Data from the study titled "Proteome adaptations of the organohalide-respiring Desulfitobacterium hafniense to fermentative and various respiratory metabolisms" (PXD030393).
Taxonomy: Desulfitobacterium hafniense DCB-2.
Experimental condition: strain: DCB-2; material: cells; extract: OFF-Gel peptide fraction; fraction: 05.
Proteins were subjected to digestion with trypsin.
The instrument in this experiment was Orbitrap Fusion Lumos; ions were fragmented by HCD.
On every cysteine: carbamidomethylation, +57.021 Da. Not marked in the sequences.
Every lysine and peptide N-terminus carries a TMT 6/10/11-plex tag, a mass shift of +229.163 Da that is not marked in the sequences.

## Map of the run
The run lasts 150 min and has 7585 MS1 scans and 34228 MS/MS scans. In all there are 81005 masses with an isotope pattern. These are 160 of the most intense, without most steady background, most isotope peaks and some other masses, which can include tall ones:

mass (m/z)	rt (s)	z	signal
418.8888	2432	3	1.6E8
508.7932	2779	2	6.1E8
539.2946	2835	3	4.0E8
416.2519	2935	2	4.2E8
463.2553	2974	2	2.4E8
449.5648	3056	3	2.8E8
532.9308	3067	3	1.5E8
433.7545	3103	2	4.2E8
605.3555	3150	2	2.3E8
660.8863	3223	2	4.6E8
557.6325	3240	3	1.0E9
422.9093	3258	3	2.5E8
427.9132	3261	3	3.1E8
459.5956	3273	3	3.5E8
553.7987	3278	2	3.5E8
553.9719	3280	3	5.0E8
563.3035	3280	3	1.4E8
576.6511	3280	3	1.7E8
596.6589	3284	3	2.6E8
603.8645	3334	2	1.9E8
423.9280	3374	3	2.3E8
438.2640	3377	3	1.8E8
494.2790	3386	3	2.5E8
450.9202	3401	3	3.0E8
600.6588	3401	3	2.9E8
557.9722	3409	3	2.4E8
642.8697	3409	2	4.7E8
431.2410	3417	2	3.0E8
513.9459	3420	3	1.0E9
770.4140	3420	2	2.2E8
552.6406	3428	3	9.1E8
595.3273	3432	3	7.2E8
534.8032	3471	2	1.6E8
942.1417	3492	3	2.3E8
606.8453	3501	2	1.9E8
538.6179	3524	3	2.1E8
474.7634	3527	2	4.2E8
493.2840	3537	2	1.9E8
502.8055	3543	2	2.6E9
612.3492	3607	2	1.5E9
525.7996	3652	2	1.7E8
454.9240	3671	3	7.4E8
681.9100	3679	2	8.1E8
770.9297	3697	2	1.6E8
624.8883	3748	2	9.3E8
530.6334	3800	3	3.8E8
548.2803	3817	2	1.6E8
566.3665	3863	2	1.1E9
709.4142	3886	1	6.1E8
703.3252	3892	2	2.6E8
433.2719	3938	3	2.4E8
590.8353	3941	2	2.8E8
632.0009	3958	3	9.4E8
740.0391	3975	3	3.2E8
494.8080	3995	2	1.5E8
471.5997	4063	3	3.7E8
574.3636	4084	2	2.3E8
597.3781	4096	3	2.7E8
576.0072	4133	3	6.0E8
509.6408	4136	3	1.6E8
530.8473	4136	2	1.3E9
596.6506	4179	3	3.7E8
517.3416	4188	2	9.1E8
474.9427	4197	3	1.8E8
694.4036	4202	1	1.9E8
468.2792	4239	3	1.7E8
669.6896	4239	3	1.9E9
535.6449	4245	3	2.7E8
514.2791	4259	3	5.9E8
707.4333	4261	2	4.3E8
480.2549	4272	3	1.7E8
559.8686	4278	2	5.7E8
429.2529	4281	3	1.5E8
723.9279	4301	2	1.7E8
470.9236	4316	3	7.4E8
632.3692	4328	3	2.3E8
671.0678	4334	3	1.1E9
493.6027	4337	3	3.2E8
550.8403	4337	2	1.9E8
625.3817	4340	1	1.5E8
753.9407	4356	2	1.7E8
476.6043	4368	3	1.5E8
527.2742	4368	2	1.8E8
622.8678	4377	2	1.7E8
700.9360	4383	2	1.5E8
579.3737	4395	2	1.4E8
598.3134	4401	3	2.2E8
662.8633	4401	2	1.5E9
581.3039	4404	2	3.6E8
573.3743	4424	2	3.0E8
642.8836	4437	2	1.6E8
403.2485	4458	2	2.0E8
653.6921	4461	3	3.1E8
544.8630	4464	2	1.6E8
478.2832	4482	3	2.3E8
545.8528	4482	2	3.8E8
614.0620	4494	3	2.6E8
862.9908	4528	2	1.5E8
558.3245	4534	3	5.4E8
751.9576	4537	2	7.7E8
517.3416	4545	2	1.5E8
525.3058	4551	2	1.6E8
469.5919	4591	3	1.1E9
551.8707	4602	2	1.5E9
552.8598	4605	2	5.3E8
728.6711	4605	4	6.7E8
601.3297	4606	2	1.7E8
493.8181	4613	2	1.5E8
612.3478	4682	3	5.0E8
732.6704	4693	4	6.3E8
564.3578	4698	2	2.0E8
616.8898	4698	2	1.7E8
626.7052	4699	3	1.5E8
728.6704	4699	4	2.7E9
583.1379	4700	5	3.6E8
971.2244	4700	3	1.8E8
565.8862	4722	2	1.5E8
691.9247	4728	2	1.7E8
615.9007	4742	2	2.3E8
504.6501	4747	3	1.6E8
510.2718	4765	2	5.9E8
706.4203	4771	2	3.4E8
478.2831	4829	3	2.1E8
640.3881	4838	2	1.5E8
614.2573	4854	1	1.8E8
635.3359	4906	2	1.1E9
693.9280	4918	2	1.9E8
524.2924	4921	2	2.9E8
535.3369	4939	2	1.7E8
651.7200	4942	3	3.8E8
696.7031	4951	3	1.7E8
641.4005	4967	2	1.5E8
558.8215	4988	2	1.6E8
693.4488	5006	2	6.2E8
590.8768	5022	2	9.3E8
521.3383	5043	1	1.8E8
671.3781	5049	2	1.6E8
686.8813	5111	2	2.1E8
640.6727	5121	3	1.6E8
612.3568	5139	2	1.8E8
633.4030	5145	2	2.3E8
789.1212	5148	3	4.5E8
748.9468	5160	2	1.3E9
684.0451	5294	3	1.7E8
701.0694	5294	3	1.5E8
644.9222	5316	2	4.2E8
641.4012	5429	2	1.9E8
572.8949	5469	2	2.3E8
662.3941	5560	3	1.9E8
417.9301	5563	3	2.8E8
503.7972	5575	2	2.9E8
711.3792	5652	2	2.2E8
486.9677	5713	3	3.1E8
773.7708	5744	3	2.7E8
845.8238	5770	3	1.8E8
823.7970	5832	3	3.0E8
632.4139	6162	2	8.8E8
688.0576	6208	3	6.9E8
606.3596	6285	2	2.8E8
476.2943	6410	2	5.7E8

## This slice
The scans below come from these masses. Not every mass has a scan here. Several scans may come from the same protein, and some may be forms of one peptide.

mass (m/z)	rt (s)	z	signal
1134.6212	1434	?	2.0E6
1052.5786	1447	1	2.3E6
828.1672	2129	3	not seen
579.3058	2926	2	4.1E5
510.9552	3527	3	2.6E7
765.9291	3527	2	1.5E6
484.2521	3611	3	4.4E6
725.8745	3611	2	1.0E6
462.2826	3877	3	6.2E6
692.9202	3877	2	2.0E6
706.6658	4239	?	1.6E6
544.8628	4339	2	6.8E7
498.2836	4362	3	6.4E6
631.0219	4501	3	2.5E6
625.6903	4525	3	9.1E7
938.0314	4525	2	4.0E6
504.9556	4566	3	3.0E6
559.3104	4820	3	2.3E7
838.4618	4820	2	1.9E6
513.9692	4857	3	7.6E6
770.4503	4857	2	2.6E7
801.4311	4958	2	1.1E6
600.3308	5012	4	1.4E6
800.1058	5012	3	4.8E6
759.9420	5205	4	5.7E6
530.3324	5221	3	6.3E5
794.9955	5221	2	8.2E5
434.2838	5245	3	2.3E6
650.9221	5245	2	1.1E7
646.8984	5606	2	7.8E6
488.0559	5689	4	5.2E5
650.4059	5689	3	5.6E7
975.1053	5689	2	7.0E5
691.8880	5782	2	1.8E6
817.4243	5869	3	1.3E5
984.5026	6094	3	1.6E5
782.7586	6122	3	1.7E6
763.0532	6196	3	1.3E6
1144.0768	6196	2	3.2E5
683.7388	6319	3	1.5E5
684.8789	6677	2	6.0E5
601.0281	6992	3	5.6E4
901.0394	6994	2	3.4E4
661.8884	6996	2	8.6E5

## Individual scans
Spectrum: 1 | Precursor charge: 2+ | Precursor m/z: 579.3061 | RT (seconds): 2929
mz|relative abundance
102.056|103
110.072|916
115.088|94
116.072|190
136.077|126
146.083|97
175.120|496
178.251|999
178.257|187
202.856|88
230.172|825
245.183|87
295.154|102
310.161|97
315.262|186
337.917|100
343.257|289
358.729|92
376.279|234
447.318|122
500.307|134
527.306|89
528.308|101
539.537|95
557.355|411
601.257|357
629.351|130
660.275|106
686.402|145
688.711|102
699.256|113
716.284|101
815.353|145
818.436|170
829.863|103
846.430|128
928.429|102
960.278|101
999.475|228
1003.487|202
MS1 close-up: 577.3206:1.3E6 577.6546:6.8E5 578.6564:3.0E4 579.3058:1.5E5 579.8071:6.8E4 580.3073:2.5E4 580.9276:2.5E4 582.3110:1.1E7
Candidate: IVDECHR
Posterior probability: 0.99
From: Type I restriction enzyme endonuclease subunit (Dhaf_3955, B8FSI0)
What each peak is:
m/z 110.07: immonium H
m/z 230.17: whole tag
m/z 175.12: y1
m/z 557.36: b3
m/z 601.26: y4
m/z 343.26: b1
m/z 315.26: a1
m/z 818.44: a5
m/z 815.35: y6
m/z 686.40: b4
m/z 846.43: b5
m/z 699.26: y5-17
m/z 102.06: immonium E
m/z 295.15: y2-17
m/z 716.28: y5

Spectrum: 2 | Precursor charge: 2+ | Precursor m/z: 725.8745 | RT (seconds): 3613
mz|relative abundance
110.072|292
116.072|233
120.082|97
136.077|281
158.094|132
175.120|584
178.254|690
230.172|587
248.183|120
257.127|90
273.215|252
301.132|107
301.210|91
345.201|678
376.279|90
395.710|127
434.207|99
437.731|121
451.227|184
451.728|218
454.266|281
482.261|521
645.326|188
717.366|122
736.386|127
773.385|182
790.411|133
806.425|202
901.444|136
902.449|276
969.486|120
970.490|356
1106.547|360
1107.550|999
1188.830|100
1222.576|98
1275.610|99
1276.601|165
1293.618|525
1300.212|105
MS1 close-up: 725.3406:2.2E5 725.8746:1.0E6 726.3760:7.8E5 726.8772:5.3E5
Candidate: DHYAGQVFER
Posterior probability: 0.99
From: Bacterioferritin (Dhaf_0056, B8FY20)
What each peak is:
m/z 345.20: b1
m/z 230.17: whole tag
m/z 175.12: y1
m/z 482.26: b2
m/z 1106.55: y9
m/z 110.07: immonium H
m/z 136.08: immonium Y
m/z 454.27: a2
m/z 806.43: y7
m/z 645.33: b3
m/z 773.39: b5
m/z 901.44: b6
m/z 158.09: y1-17
m/z 717.37: parent-17^2
m/z 969.49: y8
m/z 301.13: int. HY
m/z 434.21: y3-17
m/z 120.08: immonium F
m/z 257.13: int. AGQ

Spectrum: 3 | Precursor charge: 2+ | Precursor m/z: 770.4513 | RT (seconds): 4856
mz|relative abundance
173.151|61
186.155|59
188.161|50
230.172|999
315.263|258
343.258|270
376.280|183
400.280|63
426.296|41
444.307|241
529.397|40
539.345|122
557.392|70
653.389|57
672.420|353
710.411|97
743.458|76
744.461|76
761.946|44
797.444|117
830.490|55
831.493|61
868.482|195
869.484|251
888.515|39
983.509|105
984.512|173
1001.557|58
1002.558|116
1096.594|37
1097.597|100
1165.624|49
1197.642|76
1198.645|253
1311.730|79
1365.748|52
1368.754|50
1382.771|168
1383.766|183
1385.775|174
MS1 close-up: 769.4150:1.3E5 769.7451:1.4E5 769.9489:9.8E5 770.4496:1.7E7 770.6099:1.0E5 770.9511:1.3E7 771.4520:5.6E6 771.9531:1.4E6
Candidate: ITIDASGNYK
Posterior probability: 0.99
From: Rhodanese domain protein (Dhaf_1513, B8FP40)
What each peak is:
m/z 230.17: whole tag
m/z 672.42: b4
m/z 343.26: b1
m/z 315.26: a1
m/z 444.31: b2
m/z 868.48: y6
m/z 376.28: y1
m/z 539.35: y2
m/z 797.44: y5
m/z 983.51: y7
m/z 710.41: y4
m/z 743.46: b5
m/z 1197.64: y9
m/z 557.39: b3
m/z 1001.56: b8
m/z 653.39: y3
m/z 830.49: b6
m/z 426.30: b2-18
m/z 529.40: a3
m/z 1096.59: y8

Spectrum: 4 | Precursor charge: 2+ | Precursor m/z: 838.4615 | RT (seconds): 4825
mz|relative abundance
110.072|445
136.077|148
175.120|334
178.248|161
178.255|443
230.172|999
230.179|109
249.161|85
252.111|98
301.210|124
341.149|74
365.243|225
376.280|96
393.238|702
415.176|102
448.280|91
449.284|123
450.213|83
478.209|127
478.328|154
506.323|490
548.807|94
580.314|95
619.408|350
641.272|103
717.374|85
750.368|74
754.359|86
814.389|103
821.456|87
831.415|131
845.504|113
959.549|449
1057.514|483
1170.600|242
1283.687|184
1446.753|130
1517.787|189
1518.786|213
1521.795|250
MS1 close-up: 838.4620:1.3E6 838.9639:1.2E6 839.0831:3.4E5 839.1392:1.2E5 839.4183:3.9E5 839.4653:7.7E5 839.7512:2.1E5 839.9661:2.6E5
Candidate: YILPENHYLER
Posterior probability: 0.99
From: Formate dehydrogenase (Dhaf_1509, B8FP36)
What each peak is:
m/z 230.17: whole tag
m/z 393.24: b1
m/z 506.32: b2
m/z 1057.51: y8
m/z 959.55: b6
m/z 110.07: immonium H
m/z 619.41: b3
m/z 175.12: y1
m/z 1170.60: y9
m/z 365.24: a1
m/z 1283.69: y10
m/z 478.33: a2
m/z 136.08: immonium Y
m/z 831.42: y6
m/z 478.21: int. PENH
m/z 845.50: b5
m/z 814.39: y6-17
m/z 641.27: int. PENHY
m/z 415.18: int. NHY
m/z 252.11: int. NH
m/z 580.31: y4
m/z 548.81: b7^2
m/z 754.36: int. PENHYL
m/z 717.37: y5
m/z 341.15: int. PEN

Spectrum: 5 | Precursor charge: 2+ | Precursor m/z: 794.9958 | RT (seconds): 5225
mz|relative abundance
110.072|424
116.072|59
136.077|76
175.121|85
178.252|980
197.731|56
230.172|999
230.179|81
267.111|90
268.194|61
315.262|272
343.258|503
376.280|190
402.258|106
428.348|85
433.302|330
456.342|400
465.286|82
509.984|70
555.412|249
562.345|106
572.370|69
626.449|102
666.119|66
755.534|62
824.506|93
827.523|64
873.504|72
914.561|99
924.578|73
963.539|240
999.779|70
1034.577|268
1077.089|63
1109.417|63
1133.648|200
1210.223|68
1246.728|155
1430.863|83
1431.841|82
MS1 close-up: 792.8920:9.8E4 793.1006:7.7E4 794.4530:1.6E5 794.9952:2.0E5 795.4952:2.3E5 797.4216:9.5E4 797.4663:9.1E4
Candidate: IIVAGGSSLEGK
Posterior probability: 0.99
From: UDP-N-acetylglucosamine 1-carboxyvinyltransferase (murA, B8FZ31)
What each peak is:
m/z 230.17: whole tag
m/z 343.26: b1
m/z 456.34: b2
m/z 433.30: y2
m/z 315.26: a1
m/z 1034.58: y9
m/z 555.41: b3
m/z 963.54: y8
m/z 1133.65: y10
m/z 376.28: y1
m/z 1246.73: y11
m/z 562.35: y3
m/z 626.45: b4
m/z 914.56: b8
m/z 428.35: a2
m/z 827.52: b7

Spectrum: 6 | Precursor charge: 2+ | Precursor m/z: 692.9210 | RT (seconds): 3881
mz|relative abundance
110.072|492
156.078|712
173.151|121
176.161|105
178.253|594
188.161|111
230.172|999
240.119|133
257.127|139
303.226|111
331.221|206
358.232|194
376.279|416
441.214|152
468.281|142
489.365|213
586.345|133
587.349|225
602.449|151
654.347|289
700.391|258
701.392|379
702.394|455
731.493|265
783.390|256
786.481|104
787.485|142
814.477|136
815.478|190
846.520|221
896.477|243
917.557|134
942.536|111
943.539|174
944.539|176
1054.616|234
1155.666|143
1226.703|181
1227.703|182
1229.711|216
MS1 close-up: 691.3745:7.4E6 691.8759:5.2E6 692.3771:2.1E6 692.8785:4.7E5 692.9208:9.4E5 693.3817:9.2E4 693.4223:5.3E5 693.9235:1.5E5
Candidate: THADEILK
Posterior probability: 0.99
From: Transcriptional regulator, MerR family (Dhaf_2100, B8FRZ8)
What each peak is:
m/z 230.17: whole tag
m/z 110.07: immonium H
m/z 376.28: y1
m/z 654.35: b4
m/z 731.49: y4
m/z 783.39: b5
m/z 896.48: b6
m/z 1054.62: y7
m/z 846.52: y5
m/z 489.37: y2
m/z 331.22: b1
m/z 602.45: y3
m/z 468.28: b2
m/z 917.56: y6
m/z 303.23: a1

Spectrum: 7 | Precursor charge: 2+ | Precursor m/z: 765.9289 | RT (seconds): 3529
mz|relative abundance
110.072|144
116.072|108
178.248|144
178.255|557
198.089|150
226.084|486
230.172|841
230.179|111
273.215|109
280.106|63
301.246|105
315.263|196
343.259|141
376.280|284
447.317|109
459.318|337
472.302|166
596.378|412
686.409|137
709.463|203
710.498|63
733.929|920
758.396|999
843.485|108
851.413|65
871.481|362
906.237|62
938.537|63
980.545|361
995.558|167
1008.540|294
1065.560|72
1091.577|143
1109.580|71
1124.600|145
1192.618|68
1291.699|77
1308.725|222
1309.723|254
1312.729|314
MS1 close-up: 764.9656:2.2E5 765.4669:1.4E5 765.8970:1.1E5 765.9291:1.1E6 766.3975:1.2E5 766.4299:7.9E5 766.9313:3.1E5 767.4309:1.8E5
Candidate: IEGNDIHM[Oxidation]K
Posterior probability: 0.99
From: Formate dehydrogenase (Dhaf_1509, B8FP36)
What each peak is:
m/z 758.40: b5
m/z 733.93: parent-64^2
m/z 230.17: whole tag
m/z 596.38: y3-64
m/z 871.48: b6
m/z 980.55: a7
m/z 459.32: y2-64
m/z 1008.54: b7
m/z 376.28: y1
m/z 709.46: y4-64
m/z 315.26: a1
m/z 995.56: y7-64
m/z 472.30: b2
m/z 1124.60: y8-64
m/z 110.07: immonium H
m/z 1091.58: b8-64
m/z 343.26: b1
m/z 843.49: a6
m/z 938.54: y6-64

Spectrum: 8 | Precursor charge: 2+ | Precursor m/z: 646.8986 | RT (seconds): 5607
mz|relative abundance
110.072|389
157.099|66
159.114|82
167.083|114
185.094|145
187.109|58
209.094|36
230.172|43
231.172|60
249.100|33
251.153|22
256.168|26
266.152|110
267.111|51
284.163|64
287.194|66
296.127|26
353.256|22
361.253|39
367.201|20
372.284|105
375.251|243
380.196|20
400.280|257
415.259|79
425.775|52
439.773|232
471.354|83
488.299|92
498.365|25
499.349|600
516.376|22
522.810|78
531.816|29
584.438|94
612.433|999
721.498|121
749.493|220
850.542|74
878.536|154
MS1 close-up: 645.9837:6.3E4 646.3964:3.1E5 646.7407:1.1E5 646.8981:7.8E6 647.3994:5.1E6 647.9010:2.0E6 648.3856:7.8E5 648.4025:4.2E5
Candidate: GIVLHEPSVL
Posterior probability: 0.99
From: Cell shape-determining protein MreB (mreB, B8FZ06)
What each peak is:
m/z 612.43: b4
m/z 499.35: b3
m/z 110.07: immonium H
m/z 400.28: b2
m/z 375.25: b5^2
m/z 439.77: b6^2
m/z 749.49: b5
m/z 878.54: b6
m/z 185.09: int. PS
m/z 721.50: a5
m/z 167.08: int. PS-18
m/z 266.15: int. PSV-18
m/z 372.28: a2
m/z 584.44: a4
m/z 488.30: b7^2
m/z 471.35: a3
m/z 159.11: int. SV-28
m/z 415.26: y4
m/z 522.81: b8-18^2
m/z 850.54: a6
m/z 287.19: b1
m/z 157.10: int. PS-28
m/z 284.16: int. PSV
m/z 231.17: y2
m/z 187.11: int. SV
m/z 267.11: int. HE
m/z 230.17: whole tag
m/z 249.10: int. HE-18
m/z 531.82: b8^2
m/z 251.15: int. LH
m/z 380.20: int. LHE

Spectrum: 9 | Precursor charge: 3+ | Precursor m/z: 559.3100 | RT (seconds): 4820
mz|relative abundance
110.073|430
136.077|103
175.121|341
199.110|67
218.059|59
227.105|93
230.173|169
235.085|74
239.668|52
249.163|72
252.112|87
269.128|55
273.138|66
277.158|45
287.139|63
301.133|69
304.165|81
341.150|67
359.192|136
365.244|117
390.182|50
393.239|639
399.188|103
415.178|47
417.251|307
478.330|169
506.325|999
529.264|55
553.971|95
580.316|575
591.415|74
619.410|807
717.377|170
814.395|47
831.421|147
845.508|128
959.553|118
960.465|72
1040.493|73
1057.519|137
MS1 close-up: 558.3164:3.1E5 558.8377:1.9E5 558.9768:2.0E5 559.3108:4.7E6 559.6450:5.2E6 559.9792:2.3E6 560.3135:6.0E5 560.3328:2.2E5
The same neutral mass as scan 4, in a different charge state and at about the same time. Recurring here: scan 4's b3, b5, b6, y1, y4, y5, y6 and y8.
Candidate: YILPENHYLER
Posterior probability: 0.99
From: Formate dehydrogenase (Dhaf_1509, B8FP36)
What each peak is:
m/z 506.33: b2
m/z 619.41: b3
m/z 393.24: b1
m/z 580.32: y4
m/z 110.07: immonium H
m/z 175.12: y1
m/z 417.25: y3
m/z 717.38: y5
m/z 230.17: whole tag
m/z 478.33: a2
m/z 831.42: y6
m/z 1057.52: y8
m/z 359.19: y5^2
m/z 845.51: b5
m/z 959.55: b6
m/z 365.24: a1
m/z 136.08: immonium Y
m/z 227.11: int. PE
m/z 252.11: int. NH
m/z 304.17: y2
m/z 591.42: a3
m/z 1040.49: y8-17
m/z 249.16: int. YL-28
m/z 960.47: y7
m/z 301.13: int. HY
m/z 341.15: int. PEN
m/z 199.11: int. PE-28
m/z 273.14: int. HY-28
m/z 287.14: y2-17
m/z 529.26: y8^2
m/z 415.18: int. NHY
m/z 814.40: y6-17
m/z 277.16: int. YL

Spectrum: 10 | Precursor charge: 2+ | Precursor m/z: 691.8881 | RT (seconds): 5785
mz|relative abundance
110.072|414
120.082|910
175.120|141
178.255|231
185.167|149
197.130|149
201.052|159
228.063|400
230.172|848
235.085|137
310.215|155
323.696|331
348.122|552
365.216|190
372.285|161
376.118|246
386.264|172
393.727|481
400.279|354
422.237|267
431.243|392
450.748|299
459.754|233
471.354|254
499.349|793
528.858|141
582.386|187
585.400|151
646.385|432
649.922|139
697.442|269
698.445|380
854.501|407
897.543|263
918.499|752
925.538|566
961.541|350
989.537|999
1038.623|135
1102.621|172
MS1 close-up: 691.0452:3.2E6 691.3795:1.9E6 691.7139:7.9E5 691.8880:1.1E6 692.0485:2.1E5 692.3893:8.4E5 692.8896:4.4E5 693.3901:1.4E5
Candidate: GIVM[Oxidation]TGGGALVY
Posterior probability: 0.99
From: Cell shape-determining protein MreB (mreB, B8FZ06)
What each peak is:
m/z 989.54: b9
m/z 230.17: whole tag
m/z 499.35: b3
m/z 918.50: b8
m/z 925.54: b9-64
m/z 646.39: b4
m/z 854.50: b8-64
m/z 400.28: b2
m/z 961.54: a9
m/z 471.35: a3
m/z 582.39: b4-64
m/z 1102.62: b10
m/z 372.29: a2
m/z 1038.62: b10-64

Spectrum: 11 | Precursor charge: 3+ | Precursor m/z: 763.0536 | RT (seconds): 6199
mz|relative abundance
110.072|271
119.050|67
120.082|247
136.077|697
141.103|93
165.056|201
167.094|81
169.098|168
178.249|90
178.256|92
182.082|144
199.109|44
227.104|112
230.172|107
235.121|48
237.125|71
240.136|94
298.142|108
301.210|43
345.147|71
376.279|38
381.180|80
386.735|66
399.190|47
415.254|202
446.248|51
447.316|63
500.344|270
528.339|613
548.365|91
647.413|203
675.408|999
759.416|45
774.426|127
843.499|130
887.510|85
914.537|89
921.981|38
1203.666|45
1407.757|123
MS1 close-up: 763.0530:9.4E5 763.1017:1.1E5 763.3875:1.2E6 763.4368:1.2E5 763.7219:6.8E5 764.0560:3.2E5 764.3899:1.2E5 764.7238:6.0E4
Candidate: AGGLFPAASTTFGHPEATYY
Posterior probability: 0.99
From: Formate dehydrogenase (Dhaf_1509, B8FP36)
What each peak is:
m/z 675.41: b5
m/z 136.08: immonium Y
m/z 528.34: b4
m/z 110.07: immonium H
m/z 500.34: a4
m/z 120.08: immonium F
m/z 647.41: a5
m/z 415.25: b3
m/z 169.10: int. PA
m/z 182.08: y1
m/z 843.50: b7
m/z 1407.76: b13
m/z 227.10: int. PE
m/z 298.14: int. PEA
m/z 230.17: whole tag
m/z 240.14: int. PAA
m/z 141.10: int. PA-28
m/z 914.54: b8
m/z 345.15: y2
m/z 235.12: int. HP
m/z 399.19: int. PEAT
m/z 1203.67: b11
m/z 199.11: int. PE-28
m/z 301.21: b1

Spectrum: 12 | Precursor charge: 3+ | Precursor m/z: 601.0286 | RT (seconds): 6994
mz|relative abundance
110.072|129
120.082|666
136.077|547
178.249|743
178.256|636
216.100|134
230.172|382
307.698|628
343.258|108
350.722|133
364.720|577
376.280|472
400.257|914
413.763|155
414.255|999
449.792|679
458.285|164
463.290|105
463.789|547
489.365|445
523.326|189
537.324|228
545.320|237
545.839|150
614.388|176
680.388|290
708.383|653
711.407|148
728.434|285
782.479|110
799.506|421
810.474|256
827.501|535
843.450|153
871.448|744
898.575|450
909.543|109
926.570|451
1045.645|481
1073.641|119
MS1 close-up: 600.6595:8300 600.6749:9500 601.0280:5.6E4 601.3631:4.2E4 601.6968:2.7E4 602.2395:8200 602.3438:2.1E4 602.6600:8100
Candidate: IDSYYISQLLK
Posterior probability: 0.90
From: Type I restriction enzyme endonuclease subunit (Dhaf_3955, B8FSI0)
What each peak is:
m/z 871.45: b5
m/z 708.38: b4
m/z 136.08: immonium Y
m/z 376.28: y1
m/z 489.37: y2
m/z 230.17: whole tag
m/z 680.39: a4
m/z 545.32: b3
m/z 458.29: b2
m/z 843.45: a5
m/z 343.26: b1

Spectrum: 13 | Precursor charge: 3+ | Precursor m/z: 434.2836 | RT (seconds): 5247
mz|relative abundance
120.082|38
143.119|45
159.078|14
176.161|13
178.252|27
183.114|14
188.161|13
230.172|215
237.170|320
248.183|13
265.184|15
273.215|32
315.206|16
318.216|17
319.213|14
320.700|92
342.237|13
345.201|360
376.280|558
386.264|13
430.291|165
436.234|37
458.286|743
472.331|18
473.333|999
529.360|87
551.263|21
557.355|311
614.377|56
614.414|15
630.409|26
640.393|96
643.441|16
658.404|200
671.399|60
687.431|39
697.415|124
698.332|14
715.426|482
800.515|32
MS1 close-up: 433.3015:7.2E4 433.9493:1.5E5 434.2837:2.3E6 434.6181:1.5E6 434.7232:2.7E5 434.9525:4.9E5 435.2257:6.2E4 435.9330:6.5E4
Candidate: DLVTGLPK
Posterior probability: 0.99
From: Cell shape-determining protein MreB (mreB, B8FZ06)
What each peak is:
m/z 473.33: y2
m/z 458.29: b2
m/z 376.28: y1
m/z 715.43: b5
m/z 345.20: b1
m/z 237.17: y2^2
m/z 557.36: b3
m/z 230.17: whole tag
m/z 658.40: b4
m/z 430.29: a2
m/z 697.42: b5-18
m/z 640.39: b4-18
m/z 529.36: a3
m/z 687.43: a5
m/z 630.41: a4
m/z 643.44: y4
m/z 159.08: int. TG

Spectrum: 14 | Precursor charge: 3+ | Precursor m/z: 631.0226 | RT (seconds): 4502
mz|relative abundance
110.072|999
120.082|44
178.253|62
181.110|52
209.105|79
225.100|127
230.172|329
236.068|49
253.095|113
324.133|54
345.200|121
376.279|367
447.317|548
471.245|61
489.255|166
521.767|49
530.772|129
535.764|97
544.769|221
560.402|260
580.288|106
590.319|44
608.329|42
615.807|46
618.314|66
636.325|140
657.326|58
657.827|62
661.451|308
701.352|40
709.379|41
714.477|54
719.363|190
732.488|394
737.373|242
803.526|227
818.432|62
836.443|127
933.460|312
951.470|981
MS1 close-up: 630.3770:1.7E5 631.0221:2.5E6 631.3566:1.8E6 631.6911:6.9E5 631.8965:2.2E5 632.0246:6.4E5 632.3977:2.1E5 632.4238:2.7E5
Candidate: no confident match

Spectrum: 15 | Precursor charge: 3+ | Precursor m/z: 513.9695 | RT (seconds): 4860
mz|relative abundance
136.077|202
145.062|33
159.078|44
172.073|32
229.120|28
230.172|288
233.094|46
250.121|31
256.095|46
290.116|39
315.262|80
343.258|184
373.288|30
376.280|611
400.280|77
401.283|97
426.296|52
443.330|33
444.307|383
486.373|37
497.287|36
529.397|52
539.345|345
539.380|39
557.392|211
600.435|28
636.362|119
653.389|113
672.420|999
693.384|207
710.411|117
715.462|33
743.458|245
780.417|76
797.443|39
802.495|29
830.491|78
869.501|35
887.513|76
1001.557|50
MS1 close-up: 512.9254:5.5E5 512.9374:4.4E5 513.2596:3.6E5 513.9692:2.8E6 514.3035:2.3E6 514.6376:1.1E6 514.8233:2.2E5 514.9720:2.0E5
The same neutral mass as scan 3, in a different charge state and at about the same time. The peaks in common include that scan's b5, b6, b8, y1, y2, y3, y4 and y5.
Candidate: ITIDASGNYK
Posterior probability: 0.99
From: Rhodanese domain protein (Dhaf_1513, B8FP40)
What each peak is:
m/z 672.42: b4
m/z 376.28: y1
m/z 444.31: b2
m/z 539.35: y2
m/z 230.17: whole tag
m/z 743.46: b5
m/z 557.39: b3
m/z 693.38: y4-17
m/z 136.08: immonium Y
m/z 343.26: b1
m/z 636.36: y3-17
m/z 710.41: y4
m/z 653.39: y3
m/z 315.26: a1
m/z 830.49: b6
m/z 887.51: b7
m/z 780.42: y5-17
m/z 529.40: a3
m/z 426.30: b2-18
m/z 1001.56: b8
m/z 159.08: int. AS
m/z 797.44: y5
m/z 539.38: b3-18
m/z 869.50: b7-18
m/z 145.06: int. SG
m/z 715.46: a5
m/z 172.07: int. GN
m/z 802.50: a6
m/z 229.12: int. ID

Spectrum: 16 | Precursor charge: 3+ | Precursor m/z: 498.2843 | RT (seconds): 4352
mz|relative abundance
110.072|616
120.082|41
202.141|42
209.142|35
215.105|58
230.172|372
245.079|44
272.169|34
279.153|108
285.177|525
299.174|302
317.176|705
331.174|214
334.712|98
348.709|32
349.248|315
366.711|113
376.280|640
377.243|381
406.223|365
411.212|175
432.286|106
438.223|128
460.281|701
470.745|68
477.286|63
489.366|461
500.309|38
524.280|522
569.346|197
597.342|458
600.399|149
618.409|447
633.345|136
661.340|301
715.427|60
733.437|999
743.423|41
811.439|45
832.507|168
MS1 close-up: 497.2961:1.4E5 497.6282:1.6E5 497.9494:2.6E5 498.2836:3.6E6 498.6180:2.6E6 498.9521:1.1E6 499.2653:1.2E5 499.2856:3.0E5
Candidate: FM[Oxidation]HVDELK
Posterior probability: 0.99
From: UDP-N-acetylglucosamine 1-carboxyvinyltransferase (murA, B8FZ31)
What each peak is:
m/z 733.44: y4
m/z 460.28: b2-64
m/z 376.28: y1
m/z 110.07: immonium H
m/z 524.28: b2
m/z 489.37: y2
m/z 597.34: b3-64
m/z 618.41: y3
m/z 377.24: b1
m/z 230.17: whole tag
m/z 349.25: a1
m/z 661.34: b3
m/z 331.17: b3^2
m/z 832.51: y5
m/z 600.40: y3-18
m/z 633.35: a3
m/z 438.22: b5^2
m/z 715.43: y4-18
m/z 215.11: int. VD
m/z 811.44: b5-64
m/z 245.08: int. DE
m/z 120.08: immonium F

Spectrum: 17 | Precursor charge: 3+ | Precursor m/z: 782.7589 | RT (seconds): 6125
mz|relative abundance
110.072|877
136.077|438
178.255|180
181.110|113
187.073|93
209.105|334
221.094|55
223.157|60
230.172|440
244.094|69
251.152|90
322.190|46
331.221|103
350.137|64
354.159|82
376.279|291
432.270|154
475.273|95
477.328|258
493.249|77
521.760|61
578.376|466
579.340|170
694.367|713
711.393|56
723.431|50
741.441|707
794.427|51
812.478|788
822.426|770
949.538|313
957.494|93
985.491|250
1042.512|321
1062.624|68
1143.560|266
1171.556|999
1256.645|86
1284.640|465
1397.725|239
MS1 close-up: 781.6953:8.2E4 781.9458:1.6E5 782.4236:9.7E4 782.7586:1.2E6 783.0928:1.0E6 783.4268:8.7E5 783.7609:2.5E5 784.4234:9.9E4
Candidate: TTFDQYGELLHAYTTK
Posterior probability: 0.99
From: Type I restriction enzyme endonuclease subunit (Dhaf_3955, B8FSI0)
What each peak is:
m/z 1171.56: b8
m/z 110.07: immonium H
m/z 812.48: y5
m/z 822.43: b5
m/z 694.37: b4
m/z 741.44: y4
m/z 578.38: y3
m/z 1284.64: b9
m/z 230.17: whole tag
m/z 136.08: immonium Y
m/z 209.11: int. HA
m/z 1042.51: b7
m/z 949.54: y6
m/z 376.28: y1
m/z 1143.56: a8
m/z 477.33: y2
m/z 985.49: b6
m/z 1397.73: b10
m/z 579.34: b3
m/z 432.27: b2
m/z 181.11: int. HA-28
m/z 331.22: b1
m/z 475.27: y6^2
m/z 957.49: a6
m/z 187.07: int. GE
m/z 251.15: int. LH
m/z 1256.65: a9
m/z 244.09: int. DQ
m/z 1062.62: y7
m/z 350.14: int. YGE
m/z 223.16: int. LH-28
m/z 221.09: int. YG
m/z 794.43: a5
m/z 723.43: y4-18
m/z 322.19: int. LHA

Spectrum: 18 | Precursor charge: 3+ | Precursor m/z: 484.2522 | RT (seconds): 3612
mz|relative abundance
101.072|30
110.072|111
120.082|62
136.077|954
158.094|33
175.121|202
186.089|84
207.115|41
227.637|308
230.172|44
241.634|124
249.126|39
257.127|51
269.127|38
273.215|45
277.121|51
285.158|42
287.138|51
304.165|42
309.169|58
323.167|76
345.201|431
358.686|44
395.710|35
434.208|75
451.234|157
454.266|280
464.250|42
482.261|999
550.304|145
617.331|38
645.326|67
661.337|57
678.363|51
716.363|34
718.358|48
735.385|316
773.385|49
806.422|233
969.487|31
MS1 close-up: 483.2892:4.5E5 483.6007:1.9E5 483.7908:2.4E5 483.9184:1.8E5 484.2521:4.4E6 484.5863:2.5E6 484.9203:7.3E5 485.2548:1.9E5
Same neutral mass as scan 2, at another charge and at about the same time. Shared peaks include that scan's b1, b2, b3, b5, y1, y7 and y8.
Candidate: DHYAGQVFER
Posterior probability: 0.99
From: Bacterioferritin (Dhaf_0056, B8FY20)
What each peak is:
m/z 482.26: b2
m/z 136.08: immonium Y
m/z 345.20: b1
m/z 735.39: y6
m/z 454.27: a2
m/z 806.42: y7
m/z 175.12: y1
m/z 451.23: y3
m/z 550.30: y4
m/z 241.63: b2^2
m/z 110.07: immonium H
m/z 186.09: int. GQ
m/z 323.17: b3^2
m/z 434.21: y3-17
m/z 645.33: b3
m/z 120.08: immonium F
m/z 661.34: y5-17
m/z 678.36: y5
m/z 287.14: y2-17
m/z 257.13: int. AGQ
m/z 277.12: int. FE
m/z 773.39: b5
m/z 718.36: y6-17
m/z 230.17: whole tag
m/z 358.69: b4^2
m/z 304.17: y2
m/z 464.25: b2-18
m/z 285.16: int. GQV
m/z 249.13: int. FE-28
m/z 617.33: a3
m/z 716.36: b4
m/z 158.09: y1-17
m/z 969.49: y8
m/z 101.07: immonium Q

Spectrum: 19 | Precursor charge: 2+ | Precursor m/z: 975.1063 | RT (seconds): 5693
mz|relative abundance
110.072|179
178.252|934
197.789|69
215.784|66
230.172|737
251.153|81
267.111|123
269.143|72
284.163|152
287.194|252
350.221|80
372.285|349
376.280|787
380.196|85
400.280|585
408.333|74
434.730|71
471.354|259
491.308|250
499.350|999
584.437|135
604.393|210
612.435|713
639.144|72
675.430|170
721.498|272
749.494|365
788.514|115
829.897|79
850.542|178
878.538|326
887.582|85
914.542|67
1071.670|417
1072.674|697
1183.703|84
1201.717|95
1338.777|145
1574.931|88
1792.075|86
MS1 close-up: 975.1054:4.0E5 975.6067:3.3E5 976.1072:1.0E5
Relative to scan 8, the neutral mass is about 656.42 Da heavier. Recurring here: that scan's b1, b2, b3, b4, b5 and b6. Moved by the same mass: scan 8's y2 to 887.58 (y6 here), y4 to 1071.67 (y8 here).
Candidate: GIVLHEPSVLAIDK
Posterior probability: 0.99
From: Cell shape-determining protein MreB (mreB, B8FZ06)
What each peak is:
m/z 499.35: b3
m/z 376.28: y1
m/z 230.17: whole tag
m/z 612.44: b4
m/z 400.28: b2
m/z 1071.67: y8
m/z 749.49: b5
m/z 372.29: a2
m/z 878.54: b6
m/z 721.50: a5
m/z 471.35: a3
m/z 287.19: b1
m/z 491.31: y2
m/z 604.39: y3
m/z 110.07: immonium H
m/z 850.54: a6
m/z 675.43: y4
m/z 284.16: int. PSV
m/z 584.44: a4
m/z 267.11: int. HE
m/z 788.51: y5
m/z 380.20: int. LHE
m/z 887.58: y6
m/z 251.15: int. LH
m/z 350.22: int. VLH

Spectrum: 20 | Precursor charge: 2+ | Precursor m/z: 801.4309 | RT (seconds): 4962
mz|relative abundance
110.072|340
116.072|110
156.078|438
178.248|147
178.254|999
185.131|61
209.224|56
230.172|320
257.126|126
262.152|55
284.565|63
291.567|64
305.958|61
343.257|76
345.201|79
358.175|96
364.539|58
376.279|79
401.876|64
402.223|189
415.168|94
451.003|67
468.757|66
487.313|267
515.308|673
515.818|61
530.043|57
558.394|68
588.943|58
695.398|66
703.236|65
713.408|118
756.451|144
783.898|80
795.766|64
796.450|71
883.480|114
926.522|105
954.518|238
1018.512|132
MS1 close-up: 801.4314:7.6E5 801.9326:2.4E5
Candidate: DGIPTM[Oxidation]SAILTTH
Posterior probability: 0.99
From: Type I restriction enzyme endonuclease subunit (Dhaf_3955, B8FSI0)
What each peak is:
m/z 515.31: b3
m/z 156.08: y1
m/z 110.07: immonium H
m/z 230.17: whole tag
m/z 487.31: a3
m/z 954.52: b8-64
m/z 402.22: b2
m/z 1018.51: b8
m/z 257.13: y2
m/z 713.41: b5
m/z 883.48: b7-64
m/z 358.18: y3
m/z 345.20: b1
m/z 796.45: b6-64
m/z 695.40: b5-18
m/z 185.13: int. AI

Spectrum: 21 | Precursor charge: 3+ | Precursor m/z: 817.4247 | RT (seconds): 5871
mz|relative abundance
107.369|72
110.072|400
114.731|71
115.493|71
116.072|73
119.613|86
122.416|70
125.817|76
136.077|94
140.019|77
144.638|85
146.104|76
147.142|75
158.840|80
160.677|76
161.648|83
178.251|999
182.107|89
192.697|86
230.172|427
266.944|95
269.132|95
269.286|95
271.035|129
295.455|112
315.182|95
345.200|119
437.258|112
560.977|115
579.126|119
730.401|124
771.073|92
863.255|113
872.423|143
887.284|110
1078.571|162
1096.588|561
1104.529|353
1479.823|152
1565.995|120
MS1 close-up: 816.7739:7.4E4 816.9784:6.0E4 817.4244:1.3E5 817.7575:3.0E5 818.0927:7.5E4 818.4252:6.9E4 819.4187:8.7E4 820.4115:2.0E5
Candidate: DNVATCVDHIPAGTTISFFR
Posterior probability: 0.60
Runners-up: another sequence or form (0.40)
From: SAF domain protein (Dhaf_3274, B8G2E2), if the peptide is right
What each peak is:
m/z 1096.59: y10
m/z 230.17: whole tag
m/z 110.07: immonium H
m/z 1104.53: b8
m/z 1078.57: y10-18
m/z 872.42: b6-18
m/z 730.40: b5
m/z 345.20: b1

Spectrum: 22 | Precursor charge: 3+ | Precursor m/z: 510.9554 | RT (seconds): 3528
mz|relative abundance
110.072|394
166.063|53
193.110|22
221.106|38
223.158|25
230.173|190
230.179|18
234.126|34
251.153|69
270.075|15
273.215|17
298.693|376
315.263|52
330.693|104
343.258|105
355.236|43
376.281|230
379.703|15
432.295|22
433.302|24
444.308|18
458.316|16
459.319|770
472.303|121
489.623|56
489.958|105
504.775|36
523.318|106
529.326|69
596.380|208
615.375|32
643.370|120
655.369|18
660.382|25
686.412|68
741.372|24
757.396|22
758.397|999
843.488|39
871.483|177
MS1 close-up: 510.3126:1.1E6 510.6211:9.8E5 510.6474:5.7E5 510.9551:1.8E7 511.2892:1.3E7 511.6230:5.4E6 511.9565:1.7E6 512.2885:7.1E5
The same neutral mass as scan 7, at another charge and at about the same time. Shared peaks include scan 7's b1, b2, b5, b6 and y1.
Candidate: IEGNDIHM[Oxidation]K
Posterior probability: 0.99
From: Formate dehydrogenase (Dhaf_1509, B8FP36)
What each peak is:
m/z 758.40: b5
m/z 459.32: y2-64
m/z 110.07: immonium H
m/z 298.69: y3-64^2
m/z 376.28: y1
m/z 596.38: y3-64
m/z 230.17: whole tag
m/z 871.48: b6
m/z 472.30: b2
m/z 643.37: b4
m/z 523.32: y2
m/z 343.26: b1
m/z 330.69: y3^2
m/z 529.33: b3
m/z 251.15: int. IH
m/z 489.62: parent-64^3
m/z 315.26: a1
m/z 843.49: a6
m/z 504.78: b7^2
m/z 615.38: a4
m/z 660.38: y3
m/z 223.16: int. IH-28
m/z 741.37: b5-17
m/z 444.31: a2

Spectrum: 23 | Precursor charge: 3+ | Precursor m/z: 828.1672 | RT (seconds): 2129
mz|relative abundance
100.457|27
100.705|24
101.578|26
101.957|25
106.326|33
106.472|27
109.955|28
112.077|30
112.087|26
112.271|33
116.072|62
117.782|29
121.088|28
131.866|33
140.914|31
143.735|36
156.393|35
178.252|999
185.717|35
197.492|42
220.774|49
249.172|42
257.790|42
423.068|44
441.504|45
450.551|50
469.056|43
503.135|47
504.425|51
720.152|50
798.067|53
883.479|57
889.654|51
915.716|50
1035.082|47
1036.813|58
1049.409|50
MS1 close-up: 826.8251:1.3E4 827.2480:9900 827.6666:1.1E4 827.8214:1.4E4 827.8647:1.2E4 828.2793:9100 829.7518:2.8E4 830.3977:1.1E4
Candidate: unidentified

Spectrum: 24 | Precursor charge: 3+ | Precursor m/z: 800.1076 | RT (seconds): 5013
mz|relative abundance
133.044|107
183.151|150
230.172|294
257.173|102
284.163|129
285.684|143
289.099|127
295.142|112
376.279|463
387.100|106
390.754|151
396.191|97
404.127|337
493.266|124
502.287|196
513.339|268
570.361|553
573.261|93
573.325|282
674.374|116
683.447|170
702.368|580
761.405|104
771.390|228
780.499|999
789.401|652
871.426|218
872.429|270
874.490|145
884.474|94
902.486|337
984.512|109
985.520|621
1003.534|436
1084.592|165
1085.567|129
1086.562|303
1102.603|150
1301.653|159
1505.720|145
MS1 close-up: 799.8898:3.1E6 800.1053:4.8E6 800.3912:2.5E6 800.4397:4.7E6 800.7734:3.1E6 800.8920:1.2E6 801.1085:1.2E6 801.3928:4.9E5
Candidate: GSQAESLTVCQDIPLGHK
Posterior probability: 0.99
From: SAF domain protein (Dhaf_3274, B8G2E2)
What each peak is:
m/z 780.50: y5
m/z 789.40: b6
m/z 985.52: b8-18
m/z 702.37: b5
m/z 570.36: y3
m/z 376.28: y1
m/z 1003.53: b8
m/z 404.13: int. CQD
m/z 902.49: b7
m/z 230.17: whole tag
m/z 573.33: b4
m/z 513.34: y2
m/z 771.39: b6-18
m/z 502.29: b3
m/z 683.45: y4
m/z 1084.59: b9-18
m/z 390.75: y5^2
m/z 1102.60: b9
m/z 1505.72: b12
m/z 874.49: a7
m/z 285.68: y3^2
m/z 289.10: int. CQ
m/z 674.37: a5
m/z 133.04: immonium C(cam)
m/z 761.41: a6
m/z 257.17: y2^2
m/z 884.47: b7-18

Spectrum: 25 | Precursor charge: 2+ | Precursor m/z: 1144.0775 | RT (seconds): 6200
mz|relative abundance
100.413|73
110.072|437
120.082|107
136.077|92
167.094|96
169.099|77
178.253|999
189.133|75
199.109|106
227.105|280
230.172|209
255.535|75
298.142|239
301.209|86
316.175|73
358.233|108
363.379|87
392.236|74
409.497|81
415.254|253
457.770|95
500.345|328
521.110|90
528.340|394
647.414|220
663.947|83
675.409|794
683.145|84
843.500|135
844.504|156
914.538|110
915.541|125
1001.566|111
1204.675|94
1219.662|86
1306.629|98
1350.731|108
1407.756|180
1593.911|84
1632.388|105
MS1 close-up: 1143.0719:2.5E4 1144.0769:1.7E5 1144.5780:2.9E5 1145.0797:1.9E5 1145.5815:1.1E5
Same neutral mass as scan 11, in a different charge state and at about the same time. Shared peaks include scan 11's b1, b3, b4, b5, b7, b8 and b13.
Candidate: AGGLFPAASTTFGHPEATYY
Posterior probability: 0.99
From: Formate dehydrogenase (Dhaf_1509, B8FP36)
What each peak is:
m/z 675.41: b5
m/z 110.07: immonium H
m/z 528.34: b4
m/z 500.35: a4
m/z 227.11: int. PE
m/z 415.25: b3
m/z 298.14: int. PEA
m/z 647.41: a5
m/z 230.17: whole tag
m/z 1407.76: b13
m/z 843.50: b7
m/z 915.54: b8 iso1
m/z 1001.57: b9
m/z 914.54: b8
m/z 358.23: b2
m/z 1350.73: b12
m/z 120.08: immonium F
m/z 199.11: int. PE-28
m/z 136.08: immonium Y
m/z 301.21: b1
m/z 169.10: int. PA

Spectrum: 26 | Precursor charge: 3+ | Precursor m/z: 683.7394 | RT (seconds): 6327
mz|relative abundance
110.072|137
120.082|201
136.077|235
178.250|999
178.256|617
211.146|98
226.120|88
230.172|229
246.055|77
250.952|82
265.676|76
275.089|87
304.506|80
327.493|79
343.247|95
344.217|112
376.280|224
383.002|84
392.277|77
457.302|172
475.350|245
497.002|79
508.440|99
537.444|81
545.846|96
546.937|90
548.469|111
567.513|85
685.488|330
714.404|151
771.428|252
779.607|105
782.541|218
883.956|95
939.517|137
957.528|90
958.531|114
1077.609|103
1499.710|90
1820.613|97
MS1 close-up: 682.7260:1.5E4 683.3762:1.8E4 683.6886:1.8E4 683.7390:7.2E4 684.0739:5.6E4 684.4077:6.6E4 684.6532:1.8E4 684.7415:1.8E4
Candidate: NIQEGVSFYPPLVK
Posterior probability: 0.99
From: Phosphodiester glycosidase domain-containing protein (Dhaf_2779, B8FX84)
What each peak is:
m/z 685.49: y4
m/z 771.43: b5
m/z 475.35: y2
m/z 136.08: immonium Y
m/z 230.17: whole tag
m/z 376.28: y1
m/z 782.54: y5
m/z 120.08: immonium F
m/z 457.30: b2
m/z 714.40: b4
m/z 939.52: b7-18
m/z 344.22: b1
m/z 343.25: y4^2
m/z 957.53: b7

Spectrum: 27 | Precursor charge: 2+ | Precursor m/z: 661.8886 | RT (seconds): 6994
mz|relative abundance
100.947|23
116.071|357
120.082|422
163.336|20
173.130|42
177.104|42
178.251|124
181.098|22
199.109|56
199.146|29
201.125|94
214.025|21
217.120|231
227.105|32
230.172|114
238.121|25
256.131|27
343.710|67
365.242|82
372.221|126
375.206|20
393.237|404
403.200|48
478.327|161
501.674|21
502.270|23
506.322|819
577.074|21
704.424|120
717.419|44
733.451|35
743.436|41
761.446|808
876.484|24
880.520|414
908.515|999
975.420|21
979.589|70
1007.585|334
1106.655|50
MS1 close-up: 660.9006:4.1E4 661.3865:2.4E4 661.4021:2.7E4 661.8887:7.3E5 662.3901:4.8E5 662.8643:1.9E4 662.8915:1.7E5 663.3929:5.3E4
Candidate: YIPTGFVVTP
Posterior probability: 0.99
From: Phosphodiester glycosidase domain-containing protein (Dhaf_2779, B8FX84)
What each peak is:
m/z 908.52: b6
m/z 506.32: b2
m/z 761.45: b5
m/z 120.08: immonium F
m/z 880.52: a6
m/z 393.24: b1
m/z 116.07: y1
m/z 1007.59: b7
m/z 217.12: y2
m/z 478.33: a2
m/z 704.42: b4
m/z 230.17: whole tag
m/z 201.13: int. VT
m/z 365.24: a1
m/z 979.59: a7
m/z 199.11: y2-18
m/z 1106.66: b8
m/z 403.20: int. PTGF
m/z 173.13: int. VT-28
m/z 743.44: b5-18
m/z 733.45: a5
m/z 199.15: int. VV
m/z 256.13: int. PTG
m/z 238.12: int. PTG-18
m/z 502.27: int. PTGFV

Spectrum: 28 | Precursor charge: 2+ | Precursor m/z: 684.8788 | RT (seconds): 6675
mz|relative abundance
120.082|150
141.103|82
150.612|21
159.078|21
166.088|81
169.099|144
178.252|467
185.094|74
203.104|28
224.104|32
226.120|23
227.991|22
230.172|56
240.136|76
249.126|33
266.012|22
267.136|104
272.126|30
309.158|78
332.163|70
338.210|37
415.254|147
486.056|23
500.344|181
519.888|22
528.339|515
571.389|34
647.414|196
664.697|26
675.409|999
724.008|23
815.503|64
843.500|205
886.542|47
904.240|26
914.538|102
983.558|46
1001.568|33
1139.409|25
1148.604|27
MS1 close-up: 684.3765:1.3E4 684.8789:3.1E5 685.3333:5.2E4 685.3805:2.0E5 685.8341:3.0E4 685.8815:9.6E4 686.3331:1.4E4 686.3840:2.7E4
Relative to scan 11, the neutral mass is about 918.40 Da lighter. The peaks in common include that scan's b3, b4, b5, b7 and b8.
Candidate: AGGLFPAASTTF
Posterior probability: 0.99
From: Formate dehydrogenase (Dhaf_1509, B8FP36)
What each peak is:
m/z 675.41: b5
m/z 528.34: b4
m/z 843.50: b7
m/z 647.41: a5
m/z 500.34: a4
m/z 120.08: immonium F
m/z 415.25: b3
m/z 169.10: int. PA
m/z 267.14: y2
m/z 914.54: b8
m/z 141.10: int. PA-28
m/z 166.09: y1
m/z 240.14: int. PAA
m/z 185.09: int. TT-18
m/z 815.50: a7
m/z 230.17: whole tag
m/z 886.54: a8
m/z 983.56: b9-18
m/z 249.13: y2-18
m/z 1001.57: b9
m/z 203.10: int. TT
m/z 159.08: int. AS

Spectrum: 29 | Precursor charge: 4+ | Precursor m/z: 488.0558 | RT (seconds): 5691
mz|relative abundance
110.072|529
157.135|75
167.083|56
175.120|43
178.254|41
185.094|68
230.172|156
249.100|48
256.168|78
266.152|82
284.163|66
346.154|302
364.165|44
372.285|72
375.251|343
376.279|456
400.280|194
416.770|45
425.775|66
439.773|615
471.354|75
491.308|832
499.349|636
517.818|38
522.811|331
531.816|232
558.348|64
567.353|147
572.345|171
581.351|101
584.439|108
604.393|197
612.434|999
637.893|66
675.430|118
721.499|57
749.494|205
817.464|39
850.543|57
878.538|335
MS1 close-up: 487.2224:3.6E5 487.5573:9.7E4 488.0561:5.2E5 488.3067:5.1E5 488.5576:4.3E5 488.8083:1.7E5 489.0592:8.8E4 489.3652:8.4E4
The same neutral mass as scan 19, at another charge and at about the same time. Recurring here: that scan's b3, b4, b5, b6, y1, y2, y3 and y4.
Candidate: GIVLHEPSVLAIDK
Posterior probability: 0.99
From: Cell shape-determining protein MreB (mreB, B8FZ06)
What each peak is:
m/z 612.43: b4
m/z 491.31: y2
m/z 499.35: b3
m/z 439.77: b6^2
m/z 110.07: immonium H
m/z 376.28: y1
m/z 375.25: b5^2
m/z 878.54: b6
m/z 522.81: b8-18^2
m/z 346.15: int. HEP-18
m/z 531.82: b8^2
m/z 749.49: b5
m/z 604.39: y3
m/z 400.28: b2
m/z 572.35: b9-18^2
m/z 230.17: whole tag
m/z 675.43: y4
m/z 584.44: a4
m/z 581.35: b9^2
m/z 266.15: int. PSV-18
m/z 471.35: a3
m/z 372.29: a2
m/z 185.09: int. PS
m/z 637.89: b10^2
m/z 284.16: int. PSV
m/z 721.50: a5
m/z 850.54: a6
m/z 167.08: int. PS-18
m/z 364.17: int. HEP

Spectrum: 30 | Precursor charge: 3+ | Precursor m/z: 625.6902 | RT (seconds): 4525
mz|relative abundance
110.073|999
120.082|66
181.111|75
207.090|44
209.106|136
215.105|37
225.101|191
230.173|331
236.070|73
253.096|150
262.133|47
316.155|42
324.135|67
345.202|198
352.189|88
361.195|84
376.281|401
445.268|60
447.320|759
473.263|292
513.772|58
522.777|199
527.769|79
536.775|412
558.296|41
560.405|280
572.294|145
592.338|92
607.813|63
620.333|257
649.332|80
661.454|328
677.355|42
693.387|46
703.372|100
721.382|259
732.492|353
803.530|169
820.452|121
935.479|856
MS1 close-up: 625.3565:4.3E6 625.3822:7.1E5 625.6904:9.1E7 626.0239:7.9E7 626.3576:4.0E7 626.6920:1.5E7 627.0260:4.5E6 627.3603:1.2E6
Candidate: DQFTVDHAATIAK
Posterior probability: 0.99
From: Rhodanese domain protein (Dhaf_1513, B8FP40)
What each peak is:
m/z 110.07: immonium H
m/z 935.48: b6
m/z 447.32: y2
m/z 536.78: b7^2
m/z 376.28: y1
m/z 732.49: y5
m/z 230.17: whole tag
m/z 661.45: y4
m/z 473.26: b2
m/z 560.41: y3
m/z 721.38: b4
m/z 620.33: b3
m/z 345.20: b1
m/z 225.10: int. DH-28
m/z 803.53: y6
m/z 253.10: int. DH
m/z 572.29: b8^2
m/z 209.11: int. HA
m/z 820.45: b5
m/z 703.37: b4-18
m/z 592.34: a3
m/z 649.33: b10-18^2
m/z 527.77: b7-18^2
m/z 181.11: int. HA-28
m/z 324.14: int. DHA
m/z 120.08: immonium F
m/z 607.81: b9^2
m/z 445.27: a2
m/z 693.39: a4
m/z 316.16: int. TVD
m/z 215.11: int. VD

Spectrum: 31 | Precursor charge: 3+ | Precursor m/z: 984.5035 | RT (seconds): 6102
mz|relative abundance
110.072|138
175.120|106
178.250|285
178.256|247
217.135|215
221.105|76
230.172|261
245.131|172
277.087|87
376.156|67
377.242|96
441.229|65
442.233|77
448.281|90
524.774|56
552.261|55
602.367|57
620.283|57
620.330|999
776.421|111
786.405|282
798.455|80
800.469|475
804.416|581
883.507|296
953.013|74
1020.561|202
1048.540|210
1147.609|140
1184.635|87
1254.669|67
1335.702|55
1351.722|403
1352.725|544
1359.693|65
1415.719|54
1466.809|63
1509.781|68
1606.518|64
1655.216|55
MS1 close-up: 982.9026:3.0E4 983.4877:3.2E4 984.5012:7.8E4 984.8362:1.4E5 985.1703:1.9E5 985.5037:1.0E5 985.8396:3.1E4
Candidate: FAGDPSPFVM[Oxidation]ELPAYHM[Oxidation]PTAGSVLR
Posterior probability: 0.90
From: Ferrous iron transport protein B (Dhaf_3459, B8FQ16)
What each peak is:
m/z 620.33: b4
m/z 804.42: b6
m/z 1352.73: y13-64 iso1
m/z 800.47: y8
m/z 1351.72: y13-64
m/z 883.51: y9-64
m/z 786.41: b6-18
m/z 230.17: whole tag
m/z 217.14: int. PF-28
m/z 1048.54: b8
m/z 1020.56: y10-64
m/z 245.13: int. PF
m/z 1147.61: b9
m/z 110.07: immonium H
m/z 776.42: a6
m/z 175.12: y1
m/z 377.24: b1
m/z 448.28: b2
m/z 277.09: int. M[Oxidation]E
m/z 1254.67: y12-64
m/z 376.16: int. VM[Oxidation]E
m/z 1359.69: b11-64
m/z 602.37: y6
m/z 620.28: int. PFVM[Oxidation]E
m/z 1415.72: y13

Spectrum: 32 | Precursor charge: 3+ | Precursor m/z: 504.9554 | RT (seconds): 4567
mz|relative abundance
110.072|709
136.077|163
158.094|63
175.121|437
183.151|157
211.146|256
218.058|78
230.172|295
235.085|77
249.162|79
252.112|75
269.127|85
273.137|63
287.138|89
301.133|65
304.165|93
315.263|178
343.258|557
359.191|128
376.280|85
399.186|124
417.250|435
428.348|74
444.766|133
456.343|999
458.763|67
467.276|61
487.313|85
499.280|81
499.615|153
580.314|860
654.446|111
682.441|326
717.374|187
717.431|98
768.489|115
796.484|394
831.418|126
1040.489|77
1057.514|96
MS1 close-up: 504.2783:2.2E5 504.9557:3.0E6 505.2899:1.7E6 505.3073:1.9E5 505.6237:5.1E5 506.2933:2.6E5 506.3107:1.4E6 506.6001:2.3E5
Compared with scan 9, the neutral mass is about 163.06 Da lighter. Shared peaks include that scan's y1, y2, y3, y4, y5, y5^2, y6 and y8. Shifted by that mass: that scan's b2 to 343.26 (b1 here), b3 to 456.34 (b2 here), b5 to 682.44 (b4 here), b6 to 796.48 (b5 here).
Candidate: ILPENHYLER
Posterior probability: 0.99
From: Formate dehydrogenase (Dhaf_1509, B8FP36)
What each peak is:
m/z 456.34: b2
m/z 580.31: y4
m/z 110.07: immonium H
m/z 343.26: b1
m/z 175.12: y1
m/z 417.25: y3
m/z 796.48: b5
m/z 682.44: b4
m/z 230.17: whole tag
m/z 211.15: int. LP
m/z 717.37: y5
m/z 315.26: a1
m/z 136.08: immonium Y
m/z 183.15: int. LP-28
m/z 359.19: y5^2
m/z 831.42: y6
m/z 768.49: a5
m/z 654.45: a4
m/z 1057.51: y8
m/z 304.17: y2
m/z 287.14: y2-17
m/z 499.28: parent-17^3
m/z 1040.49: y8-17
m/z 252.11: int. NH
m/z 428.35: a2
m/z 458.76: b6-17^2
m/z 301.13: int. HY
m/z 158.09: y1-17
m/z 273.14: int. HY-28
m/z 467.28: b6^2

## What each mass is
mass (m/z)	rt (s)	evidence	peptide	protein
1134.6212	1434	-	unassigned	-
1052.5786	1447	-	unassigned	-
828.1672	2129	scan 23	unassigned	-
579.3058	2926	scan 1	IVDECHR	Type I restriction enzyme endonuclease subunit (B8FSI0)
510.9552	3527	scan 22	IEGNDIHM[Oxidation]K	Formate dehydrogenase (B8FP36)
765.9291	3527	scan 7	IEGNDIHM[Oxidation]K	Formate dehydrogenase (B8FP36)
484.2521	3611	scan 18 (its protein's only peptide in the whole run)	DHYAGQVFER	Bacterioferritin (B8FY20) (rests on one peptide)
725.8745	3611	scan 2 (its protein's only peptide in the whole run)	DHYAGQVFER	Bacterioferritin (B8FY20) (rests on one peptide)
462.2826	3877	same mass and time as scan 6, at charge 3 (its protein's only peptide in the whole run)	THADEILK	Transcriptional regulator, MerR family (B8FRZ8) (rests on one peptide)
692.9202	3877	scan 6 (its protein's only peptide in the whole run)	THADEILK	Transcriptional regulator, MerR family (B8FRZ8) (rests on one peptide)
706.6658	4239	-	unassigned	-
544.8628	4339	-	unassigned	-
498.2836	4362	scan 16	FM[Oxidation]HVDELK	murA
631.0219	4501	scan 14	unassigned	-
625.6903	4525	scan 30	DQFTVDHAATIAK	Rhodanese domain protein (B8FP40)
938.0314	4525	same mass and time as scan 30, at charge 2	DQFTVDHAATIAK	Rhodanese domain protein (B8FP40)
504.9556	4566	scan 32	ILPENHYLER	Formate dehydrogenase (B8FP36)
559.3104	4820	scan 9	YILPENHYLER	Formate dehydrogenase (B8FP36)
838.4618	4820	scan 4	YILPENHYLER	Formate dehydrogenase (B8FP36)
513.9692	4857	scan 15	ITIDASGNYK	Rhodanese domain protein (B8FP40)
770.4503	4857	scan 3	ITIDASGNYK	Rhodanese domain protein (B8FP40)
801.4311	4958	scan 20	DGIPTM[Oxidation]SAILTTH	Type I restriction enzyme endonuclease subunit (B8FSI0)
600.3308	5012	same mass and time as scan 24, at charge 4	GSQAESLTVCQDIPLGHK	SAF domain protein (B8G2E2)
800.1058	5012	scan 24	GSQAESLTVCQDIPLGHK	SAF domain protein (B8G2E2)
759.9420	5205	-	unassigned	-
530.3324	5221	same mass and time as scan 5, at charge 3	IIVAGGSSLEGK	murA
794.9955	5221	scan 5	IIVAGGSSLEGK	murA
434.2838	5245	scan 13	DLVTGLPK	mreB
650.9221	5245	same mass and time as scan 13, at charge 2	DLVTGLPK	mreB
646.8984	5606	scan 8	GIVLHEPSVL	mreB
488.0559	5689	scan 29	GIVLHEPSVLAIDK	mreB
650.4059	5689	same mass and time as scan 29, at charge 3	GIVLHEPSVLAIDK	mreB
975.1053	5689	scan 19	GIVLHEPSVLAIDK	mreB
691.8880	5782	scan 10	GIVM[Oxidation]TGGGALVY	mreB
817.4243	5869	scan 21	DNVATCVDHIPAGTTISFFR (uncertain)	SAF domain protein (B8G2E2), if the peptide is right
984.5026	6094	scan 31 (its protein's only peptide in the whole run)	FAGDPSPFVM[Oxidation]ELPAYHM[Oxidation]PTAGSVLR	Ferrous iron transport protein B (B8FQ16) (rests on one peptide)
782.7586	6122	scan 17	TTFDQYGELLHAYTTK	Type I restriction enzyme endonuclease subunit (B8FSI0)
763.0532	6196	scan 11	AGGLFPAASTTFGHPEATYY	Formate dehydrogenase (B8FP36)
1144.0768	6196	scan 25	AGGLFPAASTTFGHPEATYY	Formate dehydrogenase (B8FP36)
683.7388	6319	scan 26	NIQEGVSFYPPLVK	Phosphodiester glycosidase domain-containing protein (B8FX84)
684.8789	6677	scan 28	AGGLFPAASTTF	Formate dehydrogenase (B8FP36)
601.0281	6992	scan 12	IDSYYISQLLK	Type I restriction enzyme endonuclease subunit (B8FSI0)
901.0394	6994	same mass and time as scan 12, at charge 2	IDSYYISQLLK	Type I restriction enzyme endonuclease subunit (B8FSI0)
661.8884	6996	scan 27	YIPTGFVVTP	Phosphodiester glycosidase domain-containing protein (B8FX84)

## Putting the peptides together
- Scans 1, 12, 17 and 20: 4 peptides of Type I restriction enzyme endonuclease subunit (Dhaf_3955, B8FSI0). These scans cover residues 411-417, 459-474, 564-576 and 882-892 of its 1042 residues.
- Scans 3, 15 and 30: 2 peptides of Rhodanese domain protein (Dhaf_1513, B8FP40). These scans cover residues 231-243 and 287-296 of its 298 residues.
- Scans 4, 7, 9, 11, 22, 25, 28 and 32: 5 peptides of Formate dehydrogenase (Dhaf_1509, B8FP36). These scans cover residues 70-78, 357-376 and 463-473 of its 732 residues.
- Scans 5 and 16: 2 peptides of UDP-N-acetylglucosamine 1-carboxyvinyltransferase (murA, B8FZ31). These scans cover residues 4-15 and 331-338 of its 416 residues.
- Scans 8, 10, 13, 19 and 29: 4 peptides of Cell shape-determining protein MreB (mreB, B8FZ06). These scans cover residues 23-36, 231-238 and 281-292 of its 328 residues.
- Scans 26 and 27: 2 peptides of Phosphodiester glycosidase domain-containing protein (Dhaf_2779, B8FX84). These scans cover residues 210-223 and 313-322 of its 322 residues.